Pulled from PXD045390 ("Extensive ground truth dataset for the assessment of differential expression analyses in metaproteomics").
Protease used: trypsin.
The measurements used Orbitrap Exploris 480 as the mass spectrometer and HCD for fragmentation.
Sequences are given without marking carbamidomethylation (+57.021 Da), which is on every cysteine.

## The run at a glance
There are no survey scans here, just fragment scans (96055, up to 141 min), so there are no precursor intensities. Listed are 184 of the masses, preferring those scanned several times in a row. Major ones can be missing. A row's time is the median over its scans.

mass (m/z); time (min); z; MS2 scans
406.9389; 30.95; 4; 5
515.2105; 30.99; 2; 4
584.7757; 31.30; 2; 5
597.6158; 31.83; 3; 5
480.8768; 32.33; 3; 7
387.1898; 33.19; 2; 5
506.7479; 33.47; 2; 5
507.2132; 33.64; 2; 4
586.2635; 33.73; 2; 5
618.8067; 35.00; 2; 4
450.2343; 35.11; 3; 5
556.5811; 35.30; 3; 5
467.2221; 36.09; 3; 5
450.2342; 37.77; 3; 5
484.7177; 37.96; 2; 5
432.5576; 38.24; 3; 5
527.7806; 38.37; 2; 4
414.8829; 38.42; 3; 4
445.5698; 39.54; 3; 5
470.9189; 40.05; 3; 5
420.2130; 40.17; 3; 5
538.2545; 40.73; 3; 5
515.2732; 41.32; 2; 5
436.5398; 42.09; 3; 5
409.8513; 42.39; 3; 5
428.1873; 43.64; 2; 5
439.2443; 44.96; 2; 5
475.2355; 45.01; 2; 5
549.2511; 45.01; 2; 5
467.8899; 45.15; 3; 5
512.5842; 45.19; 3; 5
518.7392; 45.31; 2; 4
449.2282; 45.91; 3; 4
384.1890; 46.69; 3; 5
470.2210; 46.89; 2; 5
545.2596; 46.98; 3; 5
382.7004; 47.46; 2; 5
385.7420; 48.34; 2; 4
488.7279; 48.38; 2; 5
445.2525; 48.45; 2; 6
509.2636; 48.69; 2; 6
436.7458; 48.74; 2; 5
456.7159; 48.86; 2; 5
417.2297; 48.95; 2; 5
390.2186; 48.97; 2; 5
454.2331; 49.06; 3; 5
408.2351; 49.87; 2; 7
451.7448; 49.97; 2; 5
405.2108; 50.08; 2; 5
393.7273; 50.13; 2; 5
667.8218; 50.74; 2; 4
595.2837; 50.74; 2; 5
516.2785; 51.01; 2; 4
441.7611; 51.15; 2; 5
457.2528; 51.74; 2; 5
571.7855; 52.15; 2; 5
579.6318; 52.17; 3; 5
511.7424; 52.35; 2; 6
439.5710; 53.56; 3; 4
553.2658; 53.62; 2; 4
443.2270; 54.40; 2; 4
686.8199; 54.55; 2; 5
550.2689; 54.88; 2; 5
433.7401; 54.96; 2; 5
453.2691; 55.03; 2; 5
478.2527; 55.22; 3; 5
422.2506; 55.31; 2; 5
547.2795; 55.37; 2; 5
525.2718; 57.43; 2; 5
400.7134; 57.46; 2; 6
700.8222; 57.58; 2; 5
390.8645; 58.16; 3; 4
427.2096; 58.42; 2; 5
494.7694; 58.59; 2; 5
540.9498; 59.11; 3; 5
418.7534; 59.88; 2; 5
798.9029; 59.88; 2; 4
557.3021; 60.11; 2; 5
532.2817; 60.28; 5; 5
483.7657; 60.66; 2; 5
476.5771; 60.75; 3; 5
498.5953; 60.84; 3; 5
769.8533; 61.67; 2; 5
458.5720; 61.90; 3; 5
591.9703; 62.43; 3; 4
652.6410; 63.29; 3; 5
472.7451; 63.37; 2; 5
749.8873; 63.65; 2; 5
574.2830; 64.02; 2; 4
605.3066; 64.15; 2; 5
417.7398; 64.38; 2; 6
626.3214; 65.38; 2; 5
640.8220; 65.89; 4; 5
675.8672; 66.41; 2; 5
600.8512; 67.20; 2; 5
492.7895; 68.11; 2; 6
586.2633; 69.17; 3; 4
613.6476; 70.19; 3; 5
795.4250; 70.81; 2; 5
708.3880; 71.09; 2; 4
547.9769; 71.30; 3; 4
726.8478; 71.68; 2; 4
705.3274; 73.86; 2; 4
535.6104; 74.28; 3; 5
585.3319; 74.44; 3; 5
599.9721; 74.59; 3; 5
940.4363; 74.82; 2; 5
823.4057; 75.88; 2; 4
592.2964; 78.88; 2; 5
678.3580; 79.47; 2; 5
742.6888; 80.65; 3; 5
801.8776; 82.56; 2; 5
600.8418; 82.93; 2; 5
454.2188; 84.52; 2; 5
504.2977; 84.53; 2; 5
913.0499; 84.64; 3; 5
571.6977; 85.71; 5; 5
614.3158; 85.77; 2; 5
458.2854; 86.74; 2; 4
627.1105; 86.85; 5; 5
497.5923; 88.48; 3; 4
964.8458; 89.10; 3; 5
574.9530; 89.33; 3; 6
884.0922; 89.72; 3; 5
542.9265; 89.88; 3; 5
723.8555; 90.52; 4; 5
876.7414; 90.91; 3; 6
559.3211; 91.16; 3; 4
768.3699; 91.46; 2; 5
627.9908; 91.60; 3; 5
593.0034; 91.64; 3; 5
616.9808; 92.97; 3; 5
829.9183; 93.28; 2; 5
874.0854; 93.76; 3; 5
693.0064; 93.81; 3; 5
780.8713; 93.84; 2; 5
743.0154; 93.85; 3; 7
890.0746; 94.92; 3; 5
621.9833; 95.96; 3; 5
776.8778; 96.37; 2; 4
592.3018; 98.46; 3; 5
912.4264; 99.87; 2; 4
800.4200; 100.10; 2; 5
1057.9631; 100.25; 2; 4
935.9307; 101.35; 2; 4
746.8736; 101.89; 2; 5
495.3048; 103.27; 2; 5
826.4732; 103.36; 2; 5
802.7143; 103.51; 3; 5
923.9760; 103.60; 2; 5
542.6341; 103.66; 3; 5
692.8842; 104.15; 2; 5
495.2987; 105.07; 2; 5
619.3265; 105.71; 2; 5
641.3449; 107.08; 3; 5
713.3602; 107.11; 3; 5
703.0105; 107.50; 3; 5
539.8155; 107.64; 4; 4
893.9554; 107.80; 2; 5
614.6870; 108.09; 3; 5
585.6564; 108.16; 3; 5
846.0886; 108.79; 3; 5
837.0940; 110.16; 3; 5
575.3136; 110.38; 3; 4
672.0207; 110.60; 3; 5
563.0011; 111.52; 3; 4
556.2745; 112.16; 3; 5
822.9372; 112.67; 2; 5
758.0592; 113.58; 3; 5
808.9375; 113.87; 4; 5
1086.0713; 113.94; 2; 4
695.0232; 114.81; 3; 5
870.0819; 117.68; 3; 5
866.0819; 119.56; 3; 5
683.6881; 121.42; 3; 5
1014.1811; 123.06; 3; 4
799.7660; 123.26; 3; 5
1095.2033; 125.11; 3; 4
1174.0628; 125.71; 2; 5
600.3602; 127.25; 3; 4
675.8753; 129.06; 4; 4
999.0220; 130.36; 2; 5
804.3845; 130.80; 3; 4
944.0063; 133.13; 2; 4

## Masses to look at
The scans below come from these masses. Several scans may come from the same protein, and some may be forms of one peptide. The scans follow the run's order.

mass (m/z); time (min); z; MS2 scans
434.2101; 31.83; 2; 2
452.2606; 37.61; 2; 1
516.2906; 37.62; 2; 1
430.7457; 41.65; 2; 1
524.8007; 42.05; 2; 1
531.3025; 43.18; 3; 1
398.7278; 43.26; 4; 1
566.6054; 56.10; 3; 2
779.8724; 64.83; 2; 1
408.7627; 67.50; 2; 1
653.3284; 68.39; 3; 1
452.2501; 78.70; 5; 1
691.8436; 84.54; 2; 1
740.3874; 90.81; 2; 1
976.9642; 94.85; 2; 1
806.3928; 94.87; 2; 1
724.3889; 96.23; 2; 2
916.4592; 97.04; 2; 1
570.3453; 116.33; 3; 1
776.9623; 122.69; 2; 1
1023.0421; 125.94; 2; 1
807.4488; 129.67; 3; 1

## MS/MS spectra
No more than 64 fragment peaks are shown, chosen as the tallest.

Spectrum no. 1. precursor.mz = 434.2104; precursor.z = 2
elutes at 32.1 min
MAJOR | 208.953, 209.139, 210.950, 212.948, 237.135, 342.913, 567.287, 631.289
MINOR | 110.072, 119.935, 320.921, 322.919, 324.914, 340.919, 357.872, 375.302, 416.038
Fragment assignments:
m/z 631.289: y5
m/z 237.135: b2
m/z 567.287: y5-CH4SO
m/z 209.139: a2
m/z 110.072: immonium H
Top hit: HVPDM[Oxidation]PR
Confidence: 60%
Other contenders: other (40%)
Source protein: DNA mismatch repair protein MutS (mutS, Q1MMA5, Rhizobium johnstonii), if the peptide is right

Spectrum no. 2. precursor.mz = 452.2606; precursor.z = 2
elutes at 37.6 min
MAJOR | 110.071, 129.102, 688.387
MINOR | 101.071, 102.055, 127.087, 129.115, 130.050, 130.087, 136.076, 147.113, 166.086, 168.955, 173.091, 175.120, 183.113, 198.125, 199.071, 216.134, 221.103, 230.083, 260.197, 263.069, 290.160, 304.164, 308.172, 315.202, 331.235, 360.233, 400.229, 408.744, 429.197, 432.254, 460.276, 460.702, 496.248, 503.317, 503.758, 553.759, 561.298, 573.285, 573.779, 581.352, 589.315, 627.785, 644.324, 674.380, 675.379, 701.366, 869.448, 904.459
Fragment assignments:
m/z 147.113: y1
m/z 260.197: y2
m/z 331.235: y3
m/z 460.276: y4
m/z 589.315: y5
m/z 688.387: y6
m/z 408.744: y7++
m/z 216.134: b2
m/z 315.202: b3
m/z 573.285: b5
m/z 644.324: b6
m/z 129.102: y1-H2O
m/z 130.087: y1-NH3
m/z 400.229: y7-NH3++
m/z 198.125: b2-H2O
m/z 429.197: VEEA internal
m/z 102.055: immonium E
Top hit: SKVEEALK
Confidence: 99%
Source protein: DNA mismatch repair protein MutS (mutS, Q1MMA5, Rhizobium johnstonii)

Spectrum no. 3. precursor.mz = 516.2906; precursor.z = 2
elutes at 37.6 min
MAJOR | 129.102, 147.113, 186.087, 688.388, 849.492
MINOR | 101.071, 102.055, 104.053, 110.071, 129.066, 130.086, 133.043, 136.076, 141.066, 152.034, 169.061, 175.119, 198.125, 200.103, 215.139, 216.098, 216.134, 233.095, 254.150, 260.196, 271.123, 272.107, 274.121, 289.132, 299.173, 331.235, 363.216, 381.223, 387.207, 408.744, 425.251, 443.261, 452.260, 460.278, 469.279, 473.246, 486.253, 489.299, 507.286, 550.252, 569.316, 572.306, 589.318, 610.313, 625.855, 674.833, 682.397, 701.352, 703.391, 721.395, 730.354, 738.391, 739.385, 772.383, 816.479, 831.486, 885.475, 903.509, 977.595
Compared with scan 2, this peptide measures about 128.06 Da heavier. Shared peaks include that scan's y1, y2, y3, y4, y5, y6 and y7++. Shifted by that mass: that scan's b3 to 443.261 (b5 here), b5 to 701.352 (b7 here), b6 to 772.383 (b8 here).
Fragment assignments:
m/z 147.113: y1
m/z 260.196: y2
m/z 331.235: y3
m/z 460.278: y4
m/z 589.318: y5
m/z 688.388: y6
m/z 816.479: y7
m/z 408.744: y7++
m/z 903.509: y8
m/z 452.260: y8++
m/z 129.066: b2
m/z 216.098: b3
m/z 443.261: b5
m/z 572.306: b6
m/z 701.352: b7
m/z 772.383: b8
m/z 885.475: b9
m/z 129.102: y1-H2O
m/z 130.086: y1-NH3
m/z 425.251: b5-H2O
m/z 101.071: a2
m/z 507.286: p-H2O++
m/z 486.253: KVEE internal
m/z 102.055: immonium E
Top hit: GASKVEEALK
Confidence: 99%
Source protein: DNA mismatch repair protein MutS (mutS, Q1MMA5, Rhizobium johnstonii)
Probably mixed in: GQILCKPGSVKPHK [z=3] - b2 186.087, b3 299.173, y3 381.223, y8 849.492, y9 977.595

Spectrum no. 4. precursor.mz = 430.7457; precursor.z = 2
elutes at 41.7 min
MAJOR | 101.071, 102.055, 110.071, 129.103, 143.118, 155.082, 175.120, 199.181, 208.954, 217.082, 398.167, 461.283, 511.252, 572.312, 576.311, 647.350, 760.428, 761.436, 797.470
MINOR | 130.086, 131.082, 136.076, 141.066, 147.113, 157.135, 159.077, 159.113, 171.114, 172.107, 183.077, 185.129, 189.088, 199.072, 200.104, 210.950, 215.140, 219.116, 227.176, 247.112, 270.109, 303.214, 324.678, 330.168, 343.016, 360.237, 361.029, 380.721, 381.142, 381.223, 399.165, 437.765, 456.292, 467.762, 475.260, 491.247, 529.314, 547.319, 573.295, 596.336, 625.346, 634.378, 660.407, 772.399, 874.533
Fragment assignments:
m/z 175.120: y1
m/z 547.319: y5
m/z 660.407: y6
m/z 573.295: b6
m/z 529.314: y5-H2O
m/z 183.077: b2-H2O
m/z 102.055: a1
Top hit: EALTASLR
Confidence: 65%
Other contenders: other (35%)
Source protein: phytol kinase (CHLRE_14g630650v5, A0A2K3CYN8, Chlamydomonas reinhardtii), if the peptide is right
Probably mixed in: GTM[Oxidation]VLAEPDGRK [z=3] - y1 147.113, b2 159.077, y2 303.214, y3 360.237, y4 475.260, y5 572.312, y7 772.399

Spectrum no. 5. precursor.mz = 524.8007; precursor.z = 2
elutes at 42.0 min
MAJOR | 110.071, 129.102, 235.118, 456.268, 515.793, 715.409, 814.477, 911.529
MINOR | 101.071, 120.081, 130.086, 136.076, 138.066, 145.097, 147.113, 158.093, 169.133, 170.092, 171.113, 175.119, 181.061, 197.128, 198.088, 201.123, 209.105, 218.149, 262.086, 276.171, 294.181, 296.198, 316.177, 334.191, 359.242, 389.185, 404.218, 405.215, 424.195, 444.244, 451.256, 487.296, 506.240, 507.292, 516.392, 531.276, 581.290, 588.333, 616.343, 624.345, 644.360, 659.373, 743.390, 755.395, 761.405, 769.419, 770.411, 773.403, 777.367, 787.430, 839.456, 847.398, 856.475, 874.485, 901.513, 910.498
Fragment assignments:
m/z 175.119: y1
m/z 359.242: y3
m/z 487.296: y4
m/z 616.343: y5
m/z 715.409: y6
m/z 814.477: y7
m/z 911.529: y8
m/z 456.268: y8++
m/z 235.118: b2
m/z 334.191: b3
m/z 874.485: b8
m/z 158.093: y1-NH3
m/z 316.177: b3-H2O
m/z 743.390: b7-H2O
m/z 856.475: b8-H2O
m/z 515.793: p-H2O++
m/z 169.133: PV-CO internal
m/z 197.128: PV internal
m/z 296.198: PVV internal
m/z 101.071: immonium Q
m/z 110.071: immonium H
Top hit: HPVVEQALR
Confidence: 99%
Source protein: DNA mismatch repair protein MutS (mutS, Q1MMA5, Rhizobium johnstonii)
Probably mixed in: FKELSPEAK [z=2] - y1 147.113, y2 218.149, b2 276.171, b3 405.215, y4 444.244, y5 531.276, y6 644.360, y7 773.403

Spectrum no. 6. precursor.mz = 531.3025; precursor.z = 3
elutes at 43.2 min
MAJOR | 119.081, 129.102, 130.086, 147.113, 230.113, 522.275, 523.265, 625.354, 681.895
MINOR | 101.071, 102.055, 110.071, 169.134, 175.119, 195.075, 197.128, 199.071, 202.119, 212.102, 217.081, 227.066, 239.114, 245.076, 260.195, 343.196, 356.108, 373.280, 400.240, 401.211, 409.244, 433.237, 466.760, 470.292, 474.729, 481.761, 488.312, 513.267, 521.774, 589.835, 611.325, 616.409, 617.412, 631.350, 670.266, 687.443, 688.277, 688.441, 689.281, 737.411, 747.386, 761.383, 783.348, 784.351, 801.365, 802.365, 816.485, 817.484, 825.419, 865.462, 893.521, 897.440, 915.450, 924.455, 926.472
Fragment assignments:
m/z 175.119: y1
m/z 401.211: y3
m/z 893.521: y8
m/z 589.835: y10++
m/z 625.354: y11++
m/z 681.895: y12++
m/z 230.113: b2
m/z 343.196: b3
m/z 737.411: y13-NH3++
m/z 212.102: b2-H2O
m/z 202.119: a2
m/z 101.071: immonium Q
m/z 102.055: immonium E
Top hit: TQIAERPPLGKPER
Confidence: 90%
Source protein: DNA mismatch repair protein MutS (mutS, Q1MMA5, Rhizobium johnstonii)

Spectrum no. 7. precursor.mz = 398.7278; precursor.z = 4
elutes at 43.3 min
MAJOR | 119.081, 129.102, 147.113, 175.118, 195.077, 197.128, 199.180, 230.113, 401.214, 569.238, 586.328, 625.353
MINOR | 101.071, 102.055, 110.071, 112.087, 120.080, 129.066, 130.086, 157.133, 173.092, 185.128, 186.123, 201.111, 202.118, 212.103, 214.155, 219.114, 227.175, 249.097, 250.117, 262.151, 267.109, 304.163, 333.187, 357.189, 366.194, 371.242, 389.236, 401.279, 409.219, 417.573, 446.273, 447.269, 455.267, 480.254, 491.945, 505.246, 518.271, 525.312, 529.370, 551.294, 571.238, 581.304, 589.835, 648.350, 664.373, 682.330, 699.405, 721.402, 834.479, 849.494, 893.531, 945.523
Same neutral mass as scan 6, at another charge and at about the same time. Shared peaks include that scan's b2, y1, y3, y8, y10++ and y11++.
Fragment assignments:
m/z 175.118: y1
m/z 304.163: y2
m/z 401.214: y3
m/z 201.111: y3++
m/z 586.328: y5
m/z 699.405: y6
m/z 893.531: y8
m/z 447.269: y8++
m/z 525.312: y9++
m/z 589.835: y10++
m/z 625.353: y11++
m/z 230.113: b2
m/z 212.103: b2-H2O
m/z 202.118: a2
m/z 357.189: AER internal
m/z 101.071: immonium Q
m/z 102.055: immonium E
m/z 112.087: immonium R-NH3
Top hit: TQIAERPPLGKPER
Confidence: 99%
Source protein: DNA mismatch repair protein MutS (mutS, Q1MMA5, Rhizobium johnstonii)
Probably mixed in: M[Oxidation]PAAFSR [z=2] - y2 262.151, y3 409.219, y4 480.254, y5 551.294, y6 648.350

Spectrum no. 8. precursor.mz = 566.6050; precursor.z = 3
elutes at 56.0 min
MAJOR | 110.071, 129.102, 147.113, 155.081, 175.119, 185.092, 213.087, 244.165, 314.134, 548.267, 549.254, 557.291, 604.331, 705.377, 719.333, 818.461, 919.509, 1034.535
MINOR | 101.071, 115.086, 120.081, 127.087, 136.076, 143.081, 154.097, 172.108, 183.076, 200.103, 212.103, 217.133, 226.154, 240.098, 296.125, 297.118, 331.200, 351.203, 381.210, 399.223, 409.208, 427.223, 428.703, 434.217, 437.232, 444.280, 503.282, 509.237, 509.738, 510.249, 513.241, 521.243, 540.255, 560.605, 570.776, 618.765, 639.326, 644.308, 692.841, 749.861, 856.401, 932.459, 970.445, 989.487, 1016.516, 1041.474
Fragment assignments:
m/z 147.113: y1
m/z 244.165: y2
m/z 331.200: y3
m/z 444.280: y4
m/z 719.333: y6
m/z 856.401: y7
m/z 428.703: y7++
m/z 970.445: y8
m/z 1041.474: y9
m/z 521.243: y9++
m/z 570.776: y10++
m/z 644.308: y11++
m/z 692.841: y12++
m/z 749.861: y14++
m/z 200.103: b2
m/z 129.102: y1-H2O
m/z 226.154: y2-H2O
m/z 183.076: b2-NH3
m/z 240.098: b3-NH3
m/z 297.118: b4-NH3
m/z 540.255: b6-H2O
m/z 639.326: b7-H2O
m/z 618.765: b12-H2O++
m/z 101.071: a1
m/z 172.108: a2
m/z 560.605: p-H2O+++
m/z 212.103: GGP internal
m/z 110.071: immonium H
m/z 120.081: immonium F
Top hit: QAGGPFVANHCDLSPK
Confidence: 99%
Source protein: DNA mismatch repair protein MutS (mutS, Q1MMA5, Rhizobium johnstonii)

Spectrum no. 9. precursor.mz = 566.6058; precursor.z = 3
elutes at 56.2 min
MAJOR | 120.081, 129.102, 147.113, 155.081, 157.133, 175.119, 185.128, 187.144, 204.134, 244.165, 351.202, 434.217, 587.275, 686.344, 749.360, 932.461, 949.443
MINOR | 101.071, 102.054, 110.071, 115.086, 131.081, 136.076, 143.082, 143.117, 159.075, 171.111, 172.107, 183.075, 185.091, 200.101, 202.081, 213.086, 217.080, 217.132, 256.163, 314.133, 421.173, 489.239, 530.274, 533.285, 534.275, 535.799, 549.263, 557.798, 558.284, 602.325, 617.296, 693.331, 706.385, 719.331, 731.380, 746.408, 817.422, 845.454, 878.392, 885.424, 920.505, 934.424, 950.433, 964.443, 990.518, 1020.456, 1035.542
Same precursor as scan 8 and at about the same time. Shared peaks include that scan's b2, y1, y2 and y6.
Fragment assignments:
m/z 147.113: y1
m/z 244.165: y2
m/z 719.331: y6
m/z 200.101: b2
m/z 129.102: y1-H2O
m/z 183.075: b2-NH3
m/z 101.071: a1
m/z 172.107: a2
m/z 110.071: immonium H
m/z 120.081: immonium F
Top hit: QAGGPFVANHCDLSPK
Confidence: 90%
Source protein: DNA mismatch repair protein MutS (mutS, Q1MMA5, Rhizobium johnstonii)

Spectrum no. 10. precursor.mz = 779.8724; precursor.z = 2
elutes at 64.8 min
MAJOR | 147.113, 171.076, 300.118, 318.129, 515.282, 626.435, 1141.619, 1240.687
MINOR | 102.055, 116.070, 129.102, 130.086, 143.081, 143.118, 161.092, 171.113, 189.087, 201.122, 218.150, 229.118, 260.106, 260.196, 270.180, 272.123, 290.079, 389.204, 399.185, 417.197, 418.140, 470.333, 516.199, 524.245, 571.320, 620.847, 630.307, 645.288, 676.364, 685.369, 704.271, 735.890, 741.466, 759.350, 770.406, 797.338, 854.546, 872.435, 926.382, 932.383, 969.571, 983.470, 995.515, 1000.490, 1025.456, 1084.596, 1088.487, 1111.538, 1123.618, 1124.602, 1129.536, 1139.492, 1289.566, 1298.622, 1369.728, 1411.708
Fragment assignments:
m/z 147.113: y1
m/z 218.150: y2
m/z 515.282: y5
m/z 630.307: y6
m/z 759.350: y7
m/z 872.435: y8
m/z 1000.490: y9
m/z 1129.536: y10
m/z 1289.566: y11
m/z 645.288: y11++
m/z 171.113: b2
m/z 270.180: b3
m/z 129.102: y1-H2O
m/z 130.086: y1-NH3
m/z 201.122: y2-NH3
m/z 983.470: y9-NH3
m/z 143.118: a2
m/z 272.123: AEA internal
m/z 418.140: CEQ internal
m/z 102.055: immonium E
Top hit: VAVCEQIEDPAEAK
Confidence: 99%
Source protein: DNA mismatch repair protein MutS (mutS, Q1MMA5, Rhizobium johnstonii)
Probably mixed in: STEVGDDIDRPLIK [z=2] - b2 189.087, y2 260.196, b3 318.129, b4 417.197, y4 470.333, y5 626.435, b7 704.271, y7 854.546, b9 932.383, y8 969.571, y9 1084.596, b10 1088.487, y10 1141.619, y11 1240.687, b12 1298.622, y12 1369.728, b13 1411.708

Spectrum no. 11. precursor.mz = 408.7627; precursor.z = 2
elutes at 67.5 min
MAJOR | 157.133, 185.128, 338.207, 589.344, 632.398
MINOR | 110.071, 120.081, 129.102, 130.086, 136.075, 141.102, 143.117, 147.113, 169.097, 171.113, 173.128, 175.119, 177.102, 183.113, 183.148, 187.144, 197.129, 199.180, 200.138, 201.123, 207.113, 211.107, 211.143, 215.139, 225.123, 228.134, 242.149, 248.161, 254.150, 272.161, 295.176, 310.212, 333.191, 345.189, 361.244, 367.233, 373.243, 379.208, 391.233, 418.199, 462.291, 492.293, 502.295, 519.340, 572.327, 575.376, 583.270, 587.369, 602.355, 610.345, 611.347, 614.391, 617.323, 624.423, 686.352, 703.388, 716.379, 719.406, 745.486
Fragment assignments:
m/z 147.113: y1
m/z 248.161: y2
m/z 361.244: y3
m/z 462.291: y4
m/z 575.376: y5
m/z 632.398: y6
m/z 745.486: y7
m/z 373.243: y7++
m/z 185.128: b2
m/z 242.149: b3
m/z 129.102: y1-H2O
m/z 130.086: y1-NH3
m/z 614.391: y6-H2O
m/z 157.133: a2
m/z 254.150: GIT-H2O internal
m/z 272.161: GIT internal
Top hit: ALGITLTK
Confidence: 98%
Source protein: DNA mismatch repair protein MutS (mutS, Q1MMA5, Rhizobium johnstonii)

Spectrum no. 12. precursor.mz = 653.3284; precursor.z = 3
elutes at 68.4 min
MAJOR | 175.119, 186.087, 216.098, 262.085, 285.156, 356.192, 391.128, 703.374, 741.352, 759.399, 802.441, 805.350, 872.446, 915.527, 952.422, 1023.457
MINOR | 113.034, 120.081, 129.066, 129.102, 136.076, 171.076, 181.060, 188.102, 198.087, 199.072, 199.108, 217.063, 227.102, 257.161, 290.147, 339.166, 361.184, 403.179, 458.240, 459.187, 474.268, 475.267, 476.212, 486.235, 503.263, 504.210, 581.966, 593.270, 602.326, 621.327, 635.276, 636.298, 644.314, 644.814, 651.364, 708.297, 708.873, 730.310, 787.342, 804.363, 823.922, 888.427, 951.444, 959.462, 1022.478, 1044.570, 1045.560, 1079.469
Fragment assignments: no ion series assigned
Top hit: unassigned
A peptide near this m/z would explain some peaks: M[Oxidation]NEIVTQIADR [z=2] - y1 175.119, b2 262.085, y2 290.147, y3 361.184, b3 391.128, y4 474.268, b4 504.210, y5 602.326, y6 703.374, y7 802.441, y8 915.527, y9 1044.570

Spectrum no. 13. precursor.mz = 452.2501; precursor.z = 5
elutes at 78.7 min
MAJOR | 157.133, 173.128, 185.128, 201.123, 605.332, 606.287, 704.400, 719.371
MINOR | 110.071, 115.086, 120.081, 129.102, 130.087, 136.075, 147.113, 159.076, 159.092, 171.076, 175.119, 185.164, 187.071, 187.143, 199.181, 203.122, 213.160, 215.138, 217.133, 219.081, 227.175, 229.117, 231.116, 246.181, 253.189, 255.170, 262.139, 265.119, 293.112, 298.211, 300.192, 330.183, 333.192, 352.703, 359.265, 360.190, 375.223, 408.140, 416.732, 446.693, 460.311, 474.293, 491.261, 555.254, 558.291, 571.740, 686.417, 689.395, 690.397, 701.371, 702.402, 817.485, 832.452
Fragment assignments: no ion series assigned
Top hit: no reliable match
A peptide near this m/z would explain some peaks: SLVMVLDK [z=2] - y1 147.113, b2 201.123, y2 262.139, b3 300.192, y3 375.223, y4 474.293, y5 605.332, y6 704.400, y7 817.485

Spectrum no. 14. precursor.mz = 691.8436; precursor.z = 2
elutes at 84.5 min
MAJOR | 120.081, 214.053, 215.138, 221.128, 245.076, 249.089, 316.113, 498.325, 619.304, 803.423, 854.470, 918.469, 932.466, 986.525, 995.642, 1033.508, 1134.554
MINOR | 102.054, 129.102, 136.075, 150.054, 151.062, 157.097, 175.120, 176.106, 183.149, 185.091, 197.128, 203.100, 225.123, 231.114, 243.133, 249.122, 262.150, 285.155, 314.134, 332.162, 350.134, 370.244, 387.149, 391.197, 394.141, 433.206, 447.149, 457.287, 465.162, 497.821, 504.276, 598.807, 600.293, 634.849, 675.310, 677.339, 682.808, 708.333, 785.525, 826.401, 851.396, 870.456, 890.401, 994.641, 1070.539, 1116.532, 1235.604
Fragment assignments:
m/z 175.120: y1
m/z 262.150: y2
m/z 391.197: y3
m/z 504.276: y4
m/z 619.304: y5
m/z 803.423: y7
m/z 932.466: y8
m/z 1033.508: y9
m/z 1134.554: y10
m/z 1235.604: y11
m/z 249.122: b2
m/z 231.114: b2-H2O
m/z 332.162: b3-H2O
m/z 433.206: b4-H2O
m/z 221.128: a2
m/z 102.054: immonium E
m/z 120.081: immonium F
Top hit: FTTTELADLESR
Confidence: 99%
Source protein: DNA mismatch repair protein MutS (mutS, Q1MMA5, Rhizobium johnstonii)
Probably mixed in: TM[Oxidation]TDPLGDM[Oxidation]LTR [z=2] - b2 249.089, b3 350.134, b4 465.162, y6 708.333, y8 918.469

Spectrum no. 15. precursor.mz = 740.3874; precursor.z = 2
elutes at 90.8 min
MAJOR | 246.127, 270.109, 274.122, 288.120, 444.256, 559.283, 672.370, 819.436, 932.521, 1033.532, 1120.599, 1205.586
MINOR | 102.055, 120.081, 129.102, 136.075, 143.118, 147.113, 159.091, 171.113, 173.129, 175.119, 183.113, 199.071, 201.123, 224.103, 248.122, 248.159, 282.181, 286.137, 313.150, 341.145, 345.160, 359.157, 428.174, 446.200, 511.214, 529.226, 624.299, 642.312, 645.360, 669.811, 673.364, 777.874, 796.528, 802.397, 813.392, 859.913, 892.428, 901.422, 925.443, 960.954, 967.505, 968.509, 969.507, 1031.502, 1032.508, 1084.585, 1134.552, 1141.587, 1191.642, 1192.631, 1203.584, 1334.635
Fragment assignments:
m/z 175.119: y1
m/z 444.256: y4
m/z 559.283: y5
m/z 672.370: y6
m/z 819.436: y7
m/z 932.521: y8
m/z 1120.599: y10
m/z 1191.642: y11
m/z 288.120: b3
m/z 359.157: b4
m/z 1203.584: b12
m/z 199.071: b2-H2O
m/z 270.109: b3-H2O
m/z 341.145: b4-H2O
m/z 428.174: b5-H2O
m/z 529.226: b6-H2O
m/z 642.312: b7-H2O
m/z 102.055: a1
m/z 120.081: immonium F
Top hit: ESAASTLFIDPATR picked at isotope +1
Confidence: 90%
Source protein: DNA mismatch repair protein MutS (mutS, Q1MMA5, Rhizobium johnstonii)

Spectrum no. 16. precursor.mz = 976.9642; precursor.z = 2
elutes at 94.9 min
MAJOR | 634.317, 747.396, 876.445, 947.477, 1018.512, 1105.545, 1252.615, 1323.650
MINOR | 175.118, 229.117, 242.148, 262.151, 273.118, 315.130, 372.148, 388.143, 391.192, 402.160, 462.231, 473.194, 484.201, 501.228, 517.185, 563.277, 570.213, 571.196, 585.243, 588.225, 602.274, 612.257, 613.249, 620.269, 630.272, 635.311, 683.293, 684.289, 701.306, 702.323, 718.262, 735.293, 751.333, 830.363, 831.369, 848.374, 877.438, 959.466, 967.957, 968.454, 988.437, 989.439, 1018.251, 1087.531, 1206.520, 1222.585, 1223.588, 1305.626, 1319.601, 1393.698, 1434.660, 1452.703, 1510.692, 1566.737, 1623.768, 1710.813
Fragment assignments:
m/z 175.118: y1
m/z 262.151: y2
m/z 391.192: y3
m/z 462.231: y4
m/z 563.277: y5
m/z 634.317: y6
m/z 747.396: y7
m/z 876.445: y8
m/z 947.477: y9
m/z 1018.512: y10
m/z 1105.545: y11
m/z 1252.615: y12
m/z 1323.650: y13
m/z 1452.703: y14
m/z 1566.737: y15
m/z 1623.768: y16
m/z 229.117: b2
m/z 501.228: b5
m/z 630.272: b6
m/z 701.306: b7
m/z 848.374: b8
m/z 1206.520: b12
m/z 1319.601: b13
m/z 1087.531: y11-H2O
m/z 1305.626: y13-H2O
m/z 484.201: b5-NH3
m/z 612.257: b6-H2O
m/z 613.249: b6-NH3
m/z 683.293: b7-H2O
m/z 684.289: b7-NH3
m/z 830.363: b8-H2O
m/z 988.437: b10-H2O
m/z 602.274: a6
m/z 967.957: p-H2O++
m/z 968.454: p-NH3++
m/z 273.118: TGN internal
m/z 315.130: NEA internal
m/z 372.148: GNEA internal
m/z 388.143: DTGN internal
m/z 402.160: TGNE internal
m/z 989.439: b10-H2O isotope
Top hit: IDTGNEAFSAAELATAESR
Confidence: 99%
Source protein: DNA mismatch repair protein MutS (mutS, Q1MMA5, Rhizobium johnstonii)

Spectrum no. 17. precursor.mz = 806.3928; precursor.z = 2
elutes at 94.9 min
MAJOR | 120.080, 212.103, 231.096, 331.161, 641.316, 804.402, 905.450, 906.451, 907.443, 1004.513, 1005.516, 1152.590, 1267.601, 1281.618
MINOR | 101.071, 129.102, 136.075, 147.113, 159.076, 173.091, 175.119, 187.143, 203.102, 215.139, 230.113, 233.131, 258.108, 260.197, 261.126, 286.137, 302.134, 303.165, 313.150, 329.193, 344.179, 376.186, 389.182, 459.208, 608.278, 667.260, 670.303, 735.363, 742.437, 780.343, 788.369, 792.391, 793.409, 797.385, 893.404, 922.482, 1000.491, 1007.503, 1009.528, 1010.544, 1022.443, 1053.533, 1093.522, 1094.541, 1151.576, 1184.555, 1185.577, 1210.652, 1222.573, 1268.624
Fragment assignments:
m/z 147.113: y1
m/z 260.197: y2
m/z 922.482: y7
m/z 1053.533: y8
m/z 1281.618: y10
m/z 641.316: y10++
m/z 159.076: b2
m/z 230.113: b3
m/z 331.161: b4
m/z 129.102: y1-H2O
m/z 212.103: b3-H2O
m/z 313.150: b4-H2O
m/z 303.165: a4
m/z 797.385: p-H2O++
m/z 101.071: immonium Q
m/z 136.075: immonium Y
Top hit: ASATPMMEQYIEIK
Confidence: 98%
Source protein: DNA mismatch repair protein MutS (mutS, Q1MMA5, Rhizobium johnstonii)
Probably mixed in: TELDFVTPTGATAMR [z=2] - y1 175.119, b2 231.096, b3 344.179, b4 459.208, y8 804.402, y9 905.450, y10 1004.513

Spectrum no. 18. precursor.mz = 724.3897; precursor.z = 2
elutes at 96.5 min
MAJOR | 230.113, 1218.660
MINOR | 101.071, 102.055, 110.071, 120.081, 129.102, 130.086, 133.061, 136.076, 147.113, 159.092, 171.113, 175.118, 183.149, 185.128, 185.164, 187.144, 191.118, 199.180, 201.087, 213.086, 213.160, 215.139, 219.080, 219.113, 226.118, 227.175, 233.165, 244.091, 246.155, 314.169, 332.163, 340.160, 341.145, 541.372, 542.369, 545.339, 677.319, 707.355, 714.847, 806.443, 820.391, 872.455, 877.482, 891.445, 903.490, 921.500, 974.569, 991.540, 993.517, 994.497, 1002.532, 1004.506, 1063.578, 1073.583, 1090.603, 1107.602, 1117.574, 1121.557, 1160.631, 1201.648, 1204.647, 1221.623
Fragment assignments:
m/z 147.113: y1
m/z 921.500: y9
m/z 1063.578: y11
m/z 201.087: b2
m/z 314.169: b3
m/z 129.102: y1-H2O
m/z 130.086: y1-NH3
m/z 903.490: y9-H2O
m/z 1117.574: y12-NH3
m/z 102.055: immonium E
m/z 136.076: immonium Y
Top hit: AELAAAAAAVAYVEK
Confidence: 60%
Other contenders: other (40%)
Source protein: DNA mismatch repair protein MutS (mutS, Q1MMA5, Rhizobium johnstonii), if the peptide is right

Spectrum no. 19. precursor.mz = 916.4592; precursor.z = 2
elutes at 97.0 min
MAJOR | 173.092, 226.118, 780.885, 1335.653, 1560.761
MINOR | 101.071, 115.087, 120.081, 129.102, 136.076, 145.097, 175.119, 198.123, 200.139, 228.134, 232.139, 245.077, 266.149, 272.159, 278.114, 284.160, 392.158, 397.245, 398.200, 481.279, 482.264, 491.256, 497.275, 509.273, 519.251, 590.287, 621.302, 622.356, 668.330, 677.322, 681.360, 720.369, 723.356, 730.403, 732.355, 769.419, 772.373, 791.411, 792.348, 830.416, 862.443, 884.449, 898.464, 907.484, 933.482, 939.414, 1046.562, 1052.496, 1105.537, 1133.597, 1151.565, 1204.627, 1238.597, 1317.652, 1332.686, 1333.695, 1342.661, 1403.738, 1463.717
Fragment assignments:
m/z 175.119: y1
m/z 232.139: y2
m/z 519.251: y5
m/z 590.287: y6
m/z 677.322: y7
m/z 792.348: y8
m/z 939.414: y9
m/z 1052.496: y10
m/z 1151.565: y11
m/z 1238.597: y12
m/z 1335.653: y13
m/z 668.330: y13++
m/z 1463.717: y14
m/z 732.355: y14++
m/z 1560.761: y15
m/z 780.885: y15++
m/z 830.416: y16++
m/z 173.092: b2
m/z 272.159: b3
m/z 497.275: b5
m/z 681.360: b7
m/z 1317.652: y13-H2O
m/z 723.356: y14-H2O++
m/z 772.373: y15-NH3++
m/z 145.097: a2
m/z 198.123: PQ-CO internal
m/z 226.118: PQ internal
m/z 266.149: PSV-H2O internal
m/z 284.160: PSV internal
m/z 397.245: PSVL internal
m/z 509.273: PQPSV internal
m/z 622.356: PQPSVL internal
m/z 101.071: immonium Q
m/z 120.081: immonium F
Top hit: TAVPQPSVLFDSASAEGR
Confidence: 99%
Source protein: DNA mismatch repair protein MutS (mutS, Q1MMA5, Rhizobium johnstonii)

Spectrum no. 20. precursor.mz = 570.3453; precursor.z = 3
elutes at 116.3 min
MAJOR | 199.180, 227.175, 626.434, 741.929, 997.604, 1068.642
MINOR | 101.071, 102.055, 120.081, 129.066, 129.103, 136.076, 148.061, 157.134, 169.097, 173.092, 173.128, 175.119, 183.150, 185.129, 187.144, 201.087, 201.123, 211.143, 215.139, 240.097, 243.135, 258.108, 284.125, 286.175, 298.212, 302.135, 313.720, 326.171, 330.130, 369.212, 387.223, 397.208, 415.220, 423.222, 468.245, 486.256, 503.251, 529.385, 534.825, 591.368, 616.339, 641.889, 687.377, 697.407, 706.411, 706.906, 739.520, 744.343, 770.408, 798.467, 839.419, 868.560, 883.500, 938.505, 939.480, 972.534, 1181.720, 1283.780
Fragment assignments:
m/z 175.119: y1
m/z 529.385: y4
m/z 626.434: y5
m/z 313.720: y5++
m/z 739.520: y6
m/z 868.560: y7
m/z 997.604: y8
m/z 1068.642: y9
m/z 534.825: y9++
m/z 1181.720: y10
m/z 591.368: y10++
m/z 641.889: y11++
m/z 706.411: y12++
m/z 741.929: y13++
m/z 798.467: y14++
m/z 227.175: b2
m/z 298.212: b3
m/z 697.407: y12-H2O++
m/z 199.180: a2
m/z 157.134: LA-CO internal
m/z 173.092: AE-CO internal
m/z 183.150: LP-CO internal
m/z 185.129: LA internal
m/z 187.144: TL-CO internal
m/z 201.087: AE internal
m/z 211.143: LP internal
m/z 215.139: TL internal
m/z 243.135: EL internal
m/z 284.125: AET-H2O internal
m/z 286.175: TLA internal
m/z 302.135: AET internal
m/z 330.130: AEE internal
m/z 415.220: LAET internal
m/z 102.055: immonium E
m/z 706.906: y12++ isotope
Top hit: LLAETLAEELPLLKR
Confidence: 99%
Source protein: DNA mismatch repair protein MutS (mutS, Q1MMA5, Rhizobium johnstonii)

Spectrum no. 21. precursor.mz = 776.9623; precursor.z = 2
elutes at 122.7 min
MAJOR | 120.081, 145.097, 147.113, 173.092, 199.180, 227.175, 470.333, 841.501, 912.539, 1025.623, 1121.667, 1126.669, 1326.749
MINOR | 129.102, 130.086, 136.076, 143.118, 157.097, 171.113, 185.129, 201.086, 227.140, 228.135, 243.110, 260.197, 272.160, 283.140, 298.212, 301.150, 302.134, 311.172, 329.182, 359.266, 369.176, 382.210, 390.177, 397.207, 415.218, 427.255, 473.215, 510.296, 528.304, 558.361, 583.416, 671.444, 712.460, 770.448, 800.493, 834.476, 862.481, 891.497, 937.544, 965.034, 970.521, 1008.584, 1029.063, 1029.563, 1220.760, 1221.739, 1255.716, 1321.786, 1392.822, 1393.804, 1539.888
Against scan 20, the neutral mass is about 156.10 Da lighter. Shared peaks include scan 20's b2 and b3. Moved by the same mass: scan 20's y5 to 470.333 (y4 here), y6 to 583.416 (y5 here), y7 to 712.460 (y6 here), y8 to 841.501 (y7 here), y9 to 912.539 (y8 here).
Fragment assignments:
m/z 147.113: y1
m/z 260.197: y2
m/z 470.333: y4
m/z 583.416: y5
m/z 712.460: y6
m/z 841.501: y7
m/z 912.539: y8
m/z 1025.623: y9
m/z 1126.669: y10
m/z 1255.716: y11
m/z 1326.749: y12
m/z 227.175: b2
m/z 298.212: b3
m/z 427.255: b4
m/z 528.304: b5
m/z 129.102: y1-H2O
m/z 130.086: y1-NH3
m/z 510.296: b5-H2O
m/z 199.180: a2
m/z 185.129: LA internal
m/z 201.086: AE internal
m/z 302.134: AET internal
m/z 415.218: LAET internal
Top hit: LLAETLAEELPLLK
Confidence: 99%
Source protein: DNA mismatch repair protein MutS (mutS, Q1MMA5, Rhizobium johnstonii)
Probably mixed in: TAVGAFNGAFATVLAHELGAAVIK [z=3] - b2 173.092, b3 272.160, b4 329.182, y3 359.266, y6 558.361, y7 671.444, y9 937.544, y10 1008.584, y11 1121.667, y13 1321.786, y14 1392.822, y15 1539.888

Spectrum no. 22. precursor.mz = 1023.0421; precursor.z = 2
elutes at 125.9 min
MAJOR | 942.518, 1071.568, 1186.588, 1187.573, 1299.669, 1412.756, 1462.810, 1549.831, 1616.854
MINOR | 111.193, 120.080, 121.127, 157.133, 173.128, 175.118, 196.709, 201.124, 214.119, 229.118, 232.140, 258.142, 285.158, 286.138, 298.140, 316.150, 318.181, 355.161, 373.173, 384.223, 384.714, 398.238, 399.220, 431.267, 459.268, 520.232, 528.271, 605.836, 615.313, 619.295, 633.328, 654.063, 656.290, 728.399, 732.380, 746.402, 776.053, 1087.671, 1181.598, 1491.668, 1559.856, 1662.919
Fragment assignments:
m/z 175.118: y1
m/z 459.268: y4
m/z 619.295: y5
m/z 732.380: y6
m/z 942.518: y8
m/z 1071.568: y9
m/z 1186.588: y10
m/z 1299.669: y11
m/z 1412.756: y12
m/z 1616.854: y14
m/z 229.118: b2
m/z 316.150: b3
m/z 633.328: b6
m/z 746.402: b7
m/z 298.140: b3-H2O
m/z 615.313: b6-H2O
m/z 728.399: b7-H2O
m/z 201.124: a2
m/z 258.142: SIG internal
m/z 285.158: GNL internal
m/z 318.181: IGF internal
m/z 373.173: DSIG internal
m/z 431.267: IGFL internal
m/z 120.080: immonium F
Top hit: LDSIGFLIDEPLLCGNLR
Confidence: 99%
Source protein: DNA mismatch repair protein MutS (mutS, Q1MMA5, Rhizobium johnstonii)

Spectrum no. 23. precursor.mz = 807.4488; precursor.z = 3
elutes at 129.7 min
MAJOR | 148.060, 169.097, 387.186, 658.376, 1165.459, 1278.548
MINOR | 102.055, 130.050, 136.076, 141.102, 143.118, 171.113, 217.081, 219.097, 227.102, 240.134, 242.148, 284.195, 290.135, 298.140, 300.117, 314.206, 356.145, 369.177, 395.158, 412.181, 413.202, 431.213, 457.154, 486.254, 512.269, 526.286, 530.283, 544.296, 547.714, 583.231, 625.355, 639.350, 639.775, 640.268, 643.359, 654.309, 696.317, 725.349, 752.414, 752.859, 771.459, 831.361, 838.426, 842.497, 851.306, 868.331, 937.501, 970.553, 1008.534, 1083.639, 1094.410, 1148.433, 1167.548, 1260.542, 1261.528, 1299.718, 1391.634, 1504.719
Fragment assignments:
m/z 658.376: y6
m/z 771.459: y7
m/z 842.497: y8
m/z 970.553: y9
m/z 1083.639: y10
m/z 1299.718: y12
m/z 171.113: b2
m/z 284.195: b3
m/z 752.414: b7
m/z 937.501: b9
m/z 1008.534: b10
m/z 544.296: y5-NH3
m/z 143.118: a2
m/z 102.055: immonium E
Top hit: AVLPEELGQALSELQALPATLEK
Confidence: 99%
Source protein: DNA mismatch repair protein MutS (mutS, Q1MMA5, Rhizobium johnstonii)
Probably mixed in: QGPEPDDEPEAILISETLVPAAE [z=3] - y1 148.060, y2 219.097, y3 290.135, y4 387.186, b4 412.181, y5 486.254, b8 868.331, b11 1165.459, b12 1278.548, b13 1391.634, b14 1504.719

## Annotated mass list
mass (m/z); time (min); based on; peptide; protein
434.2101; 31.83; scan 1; HVPDM[Oxidation]PR (uncertain); mutS, if the peptide is right
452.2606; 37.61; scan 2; SKVEEALK; mutS
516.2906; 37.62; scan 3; GASKVEEALK; mutS
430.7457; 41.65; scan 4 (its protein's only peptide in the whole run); EALTASLR (uncertain); phytol kinase (A0A2K3CYN8), if the peptide is right (rests on one peptide)
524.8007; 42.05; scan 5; HPVVEQALR; mutS
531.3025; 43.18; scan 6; TQIAERPPLGKPER; mutS
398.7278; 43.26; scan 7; TQIAERPPLGKPER; mutS
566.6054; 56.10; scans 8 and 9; QAGGPFVANHCDLSPK; mutS
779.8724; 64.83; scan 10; VAVCEQIEDPAEAK; mutS
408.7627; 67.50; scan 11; ALGITLTK; mutS
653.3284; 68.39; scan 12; not assigned; -
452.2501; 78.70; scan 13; not assigned; -
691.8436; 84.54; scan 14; FTTTELADLESR; mutS
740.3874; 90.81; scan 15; ESAASTLFIDPATR picked at isotope +1; mutS
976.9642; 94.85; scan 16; IDTGNEAFSAAELATAESR; mutS
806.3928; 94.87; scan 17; ASATPMMEQYIEIK; mutS
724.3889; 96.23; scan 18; AELAAAAAAVAYVEK (uncertain); mutS, if the peptide is right
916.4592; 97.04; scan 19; TAVPQPSVLFDSASAEGR; mutS
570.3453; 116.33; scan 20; LLAETLAEELPLLKR; mutS
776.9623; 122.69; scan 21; LLAETLAEELPLLK; mutS
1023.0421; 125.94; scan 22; LDSIGFLIDEPLLCGNLR; mutS
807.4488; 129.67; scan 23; AVLPEELGQALSELQALPATLEK; mutS

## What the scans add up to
- Scans 2, 3, 5, 6, 7, 8, 9, 10, 11, 14, 15, 16, 17, 19, 20, 21, 22 and 23: 16 peptides of DNA mismatch repair protein MutS (mutS, Q1MMA5, Rhizobium johnstonii). These scans cover residues 5-37, 66-73, 106-119, 224-241, 275-302, 353-370, 416-453, 540-551, 624-632, 634-649 and 875-884 of its 908 residues. Scans 1 and 18 may belong here too.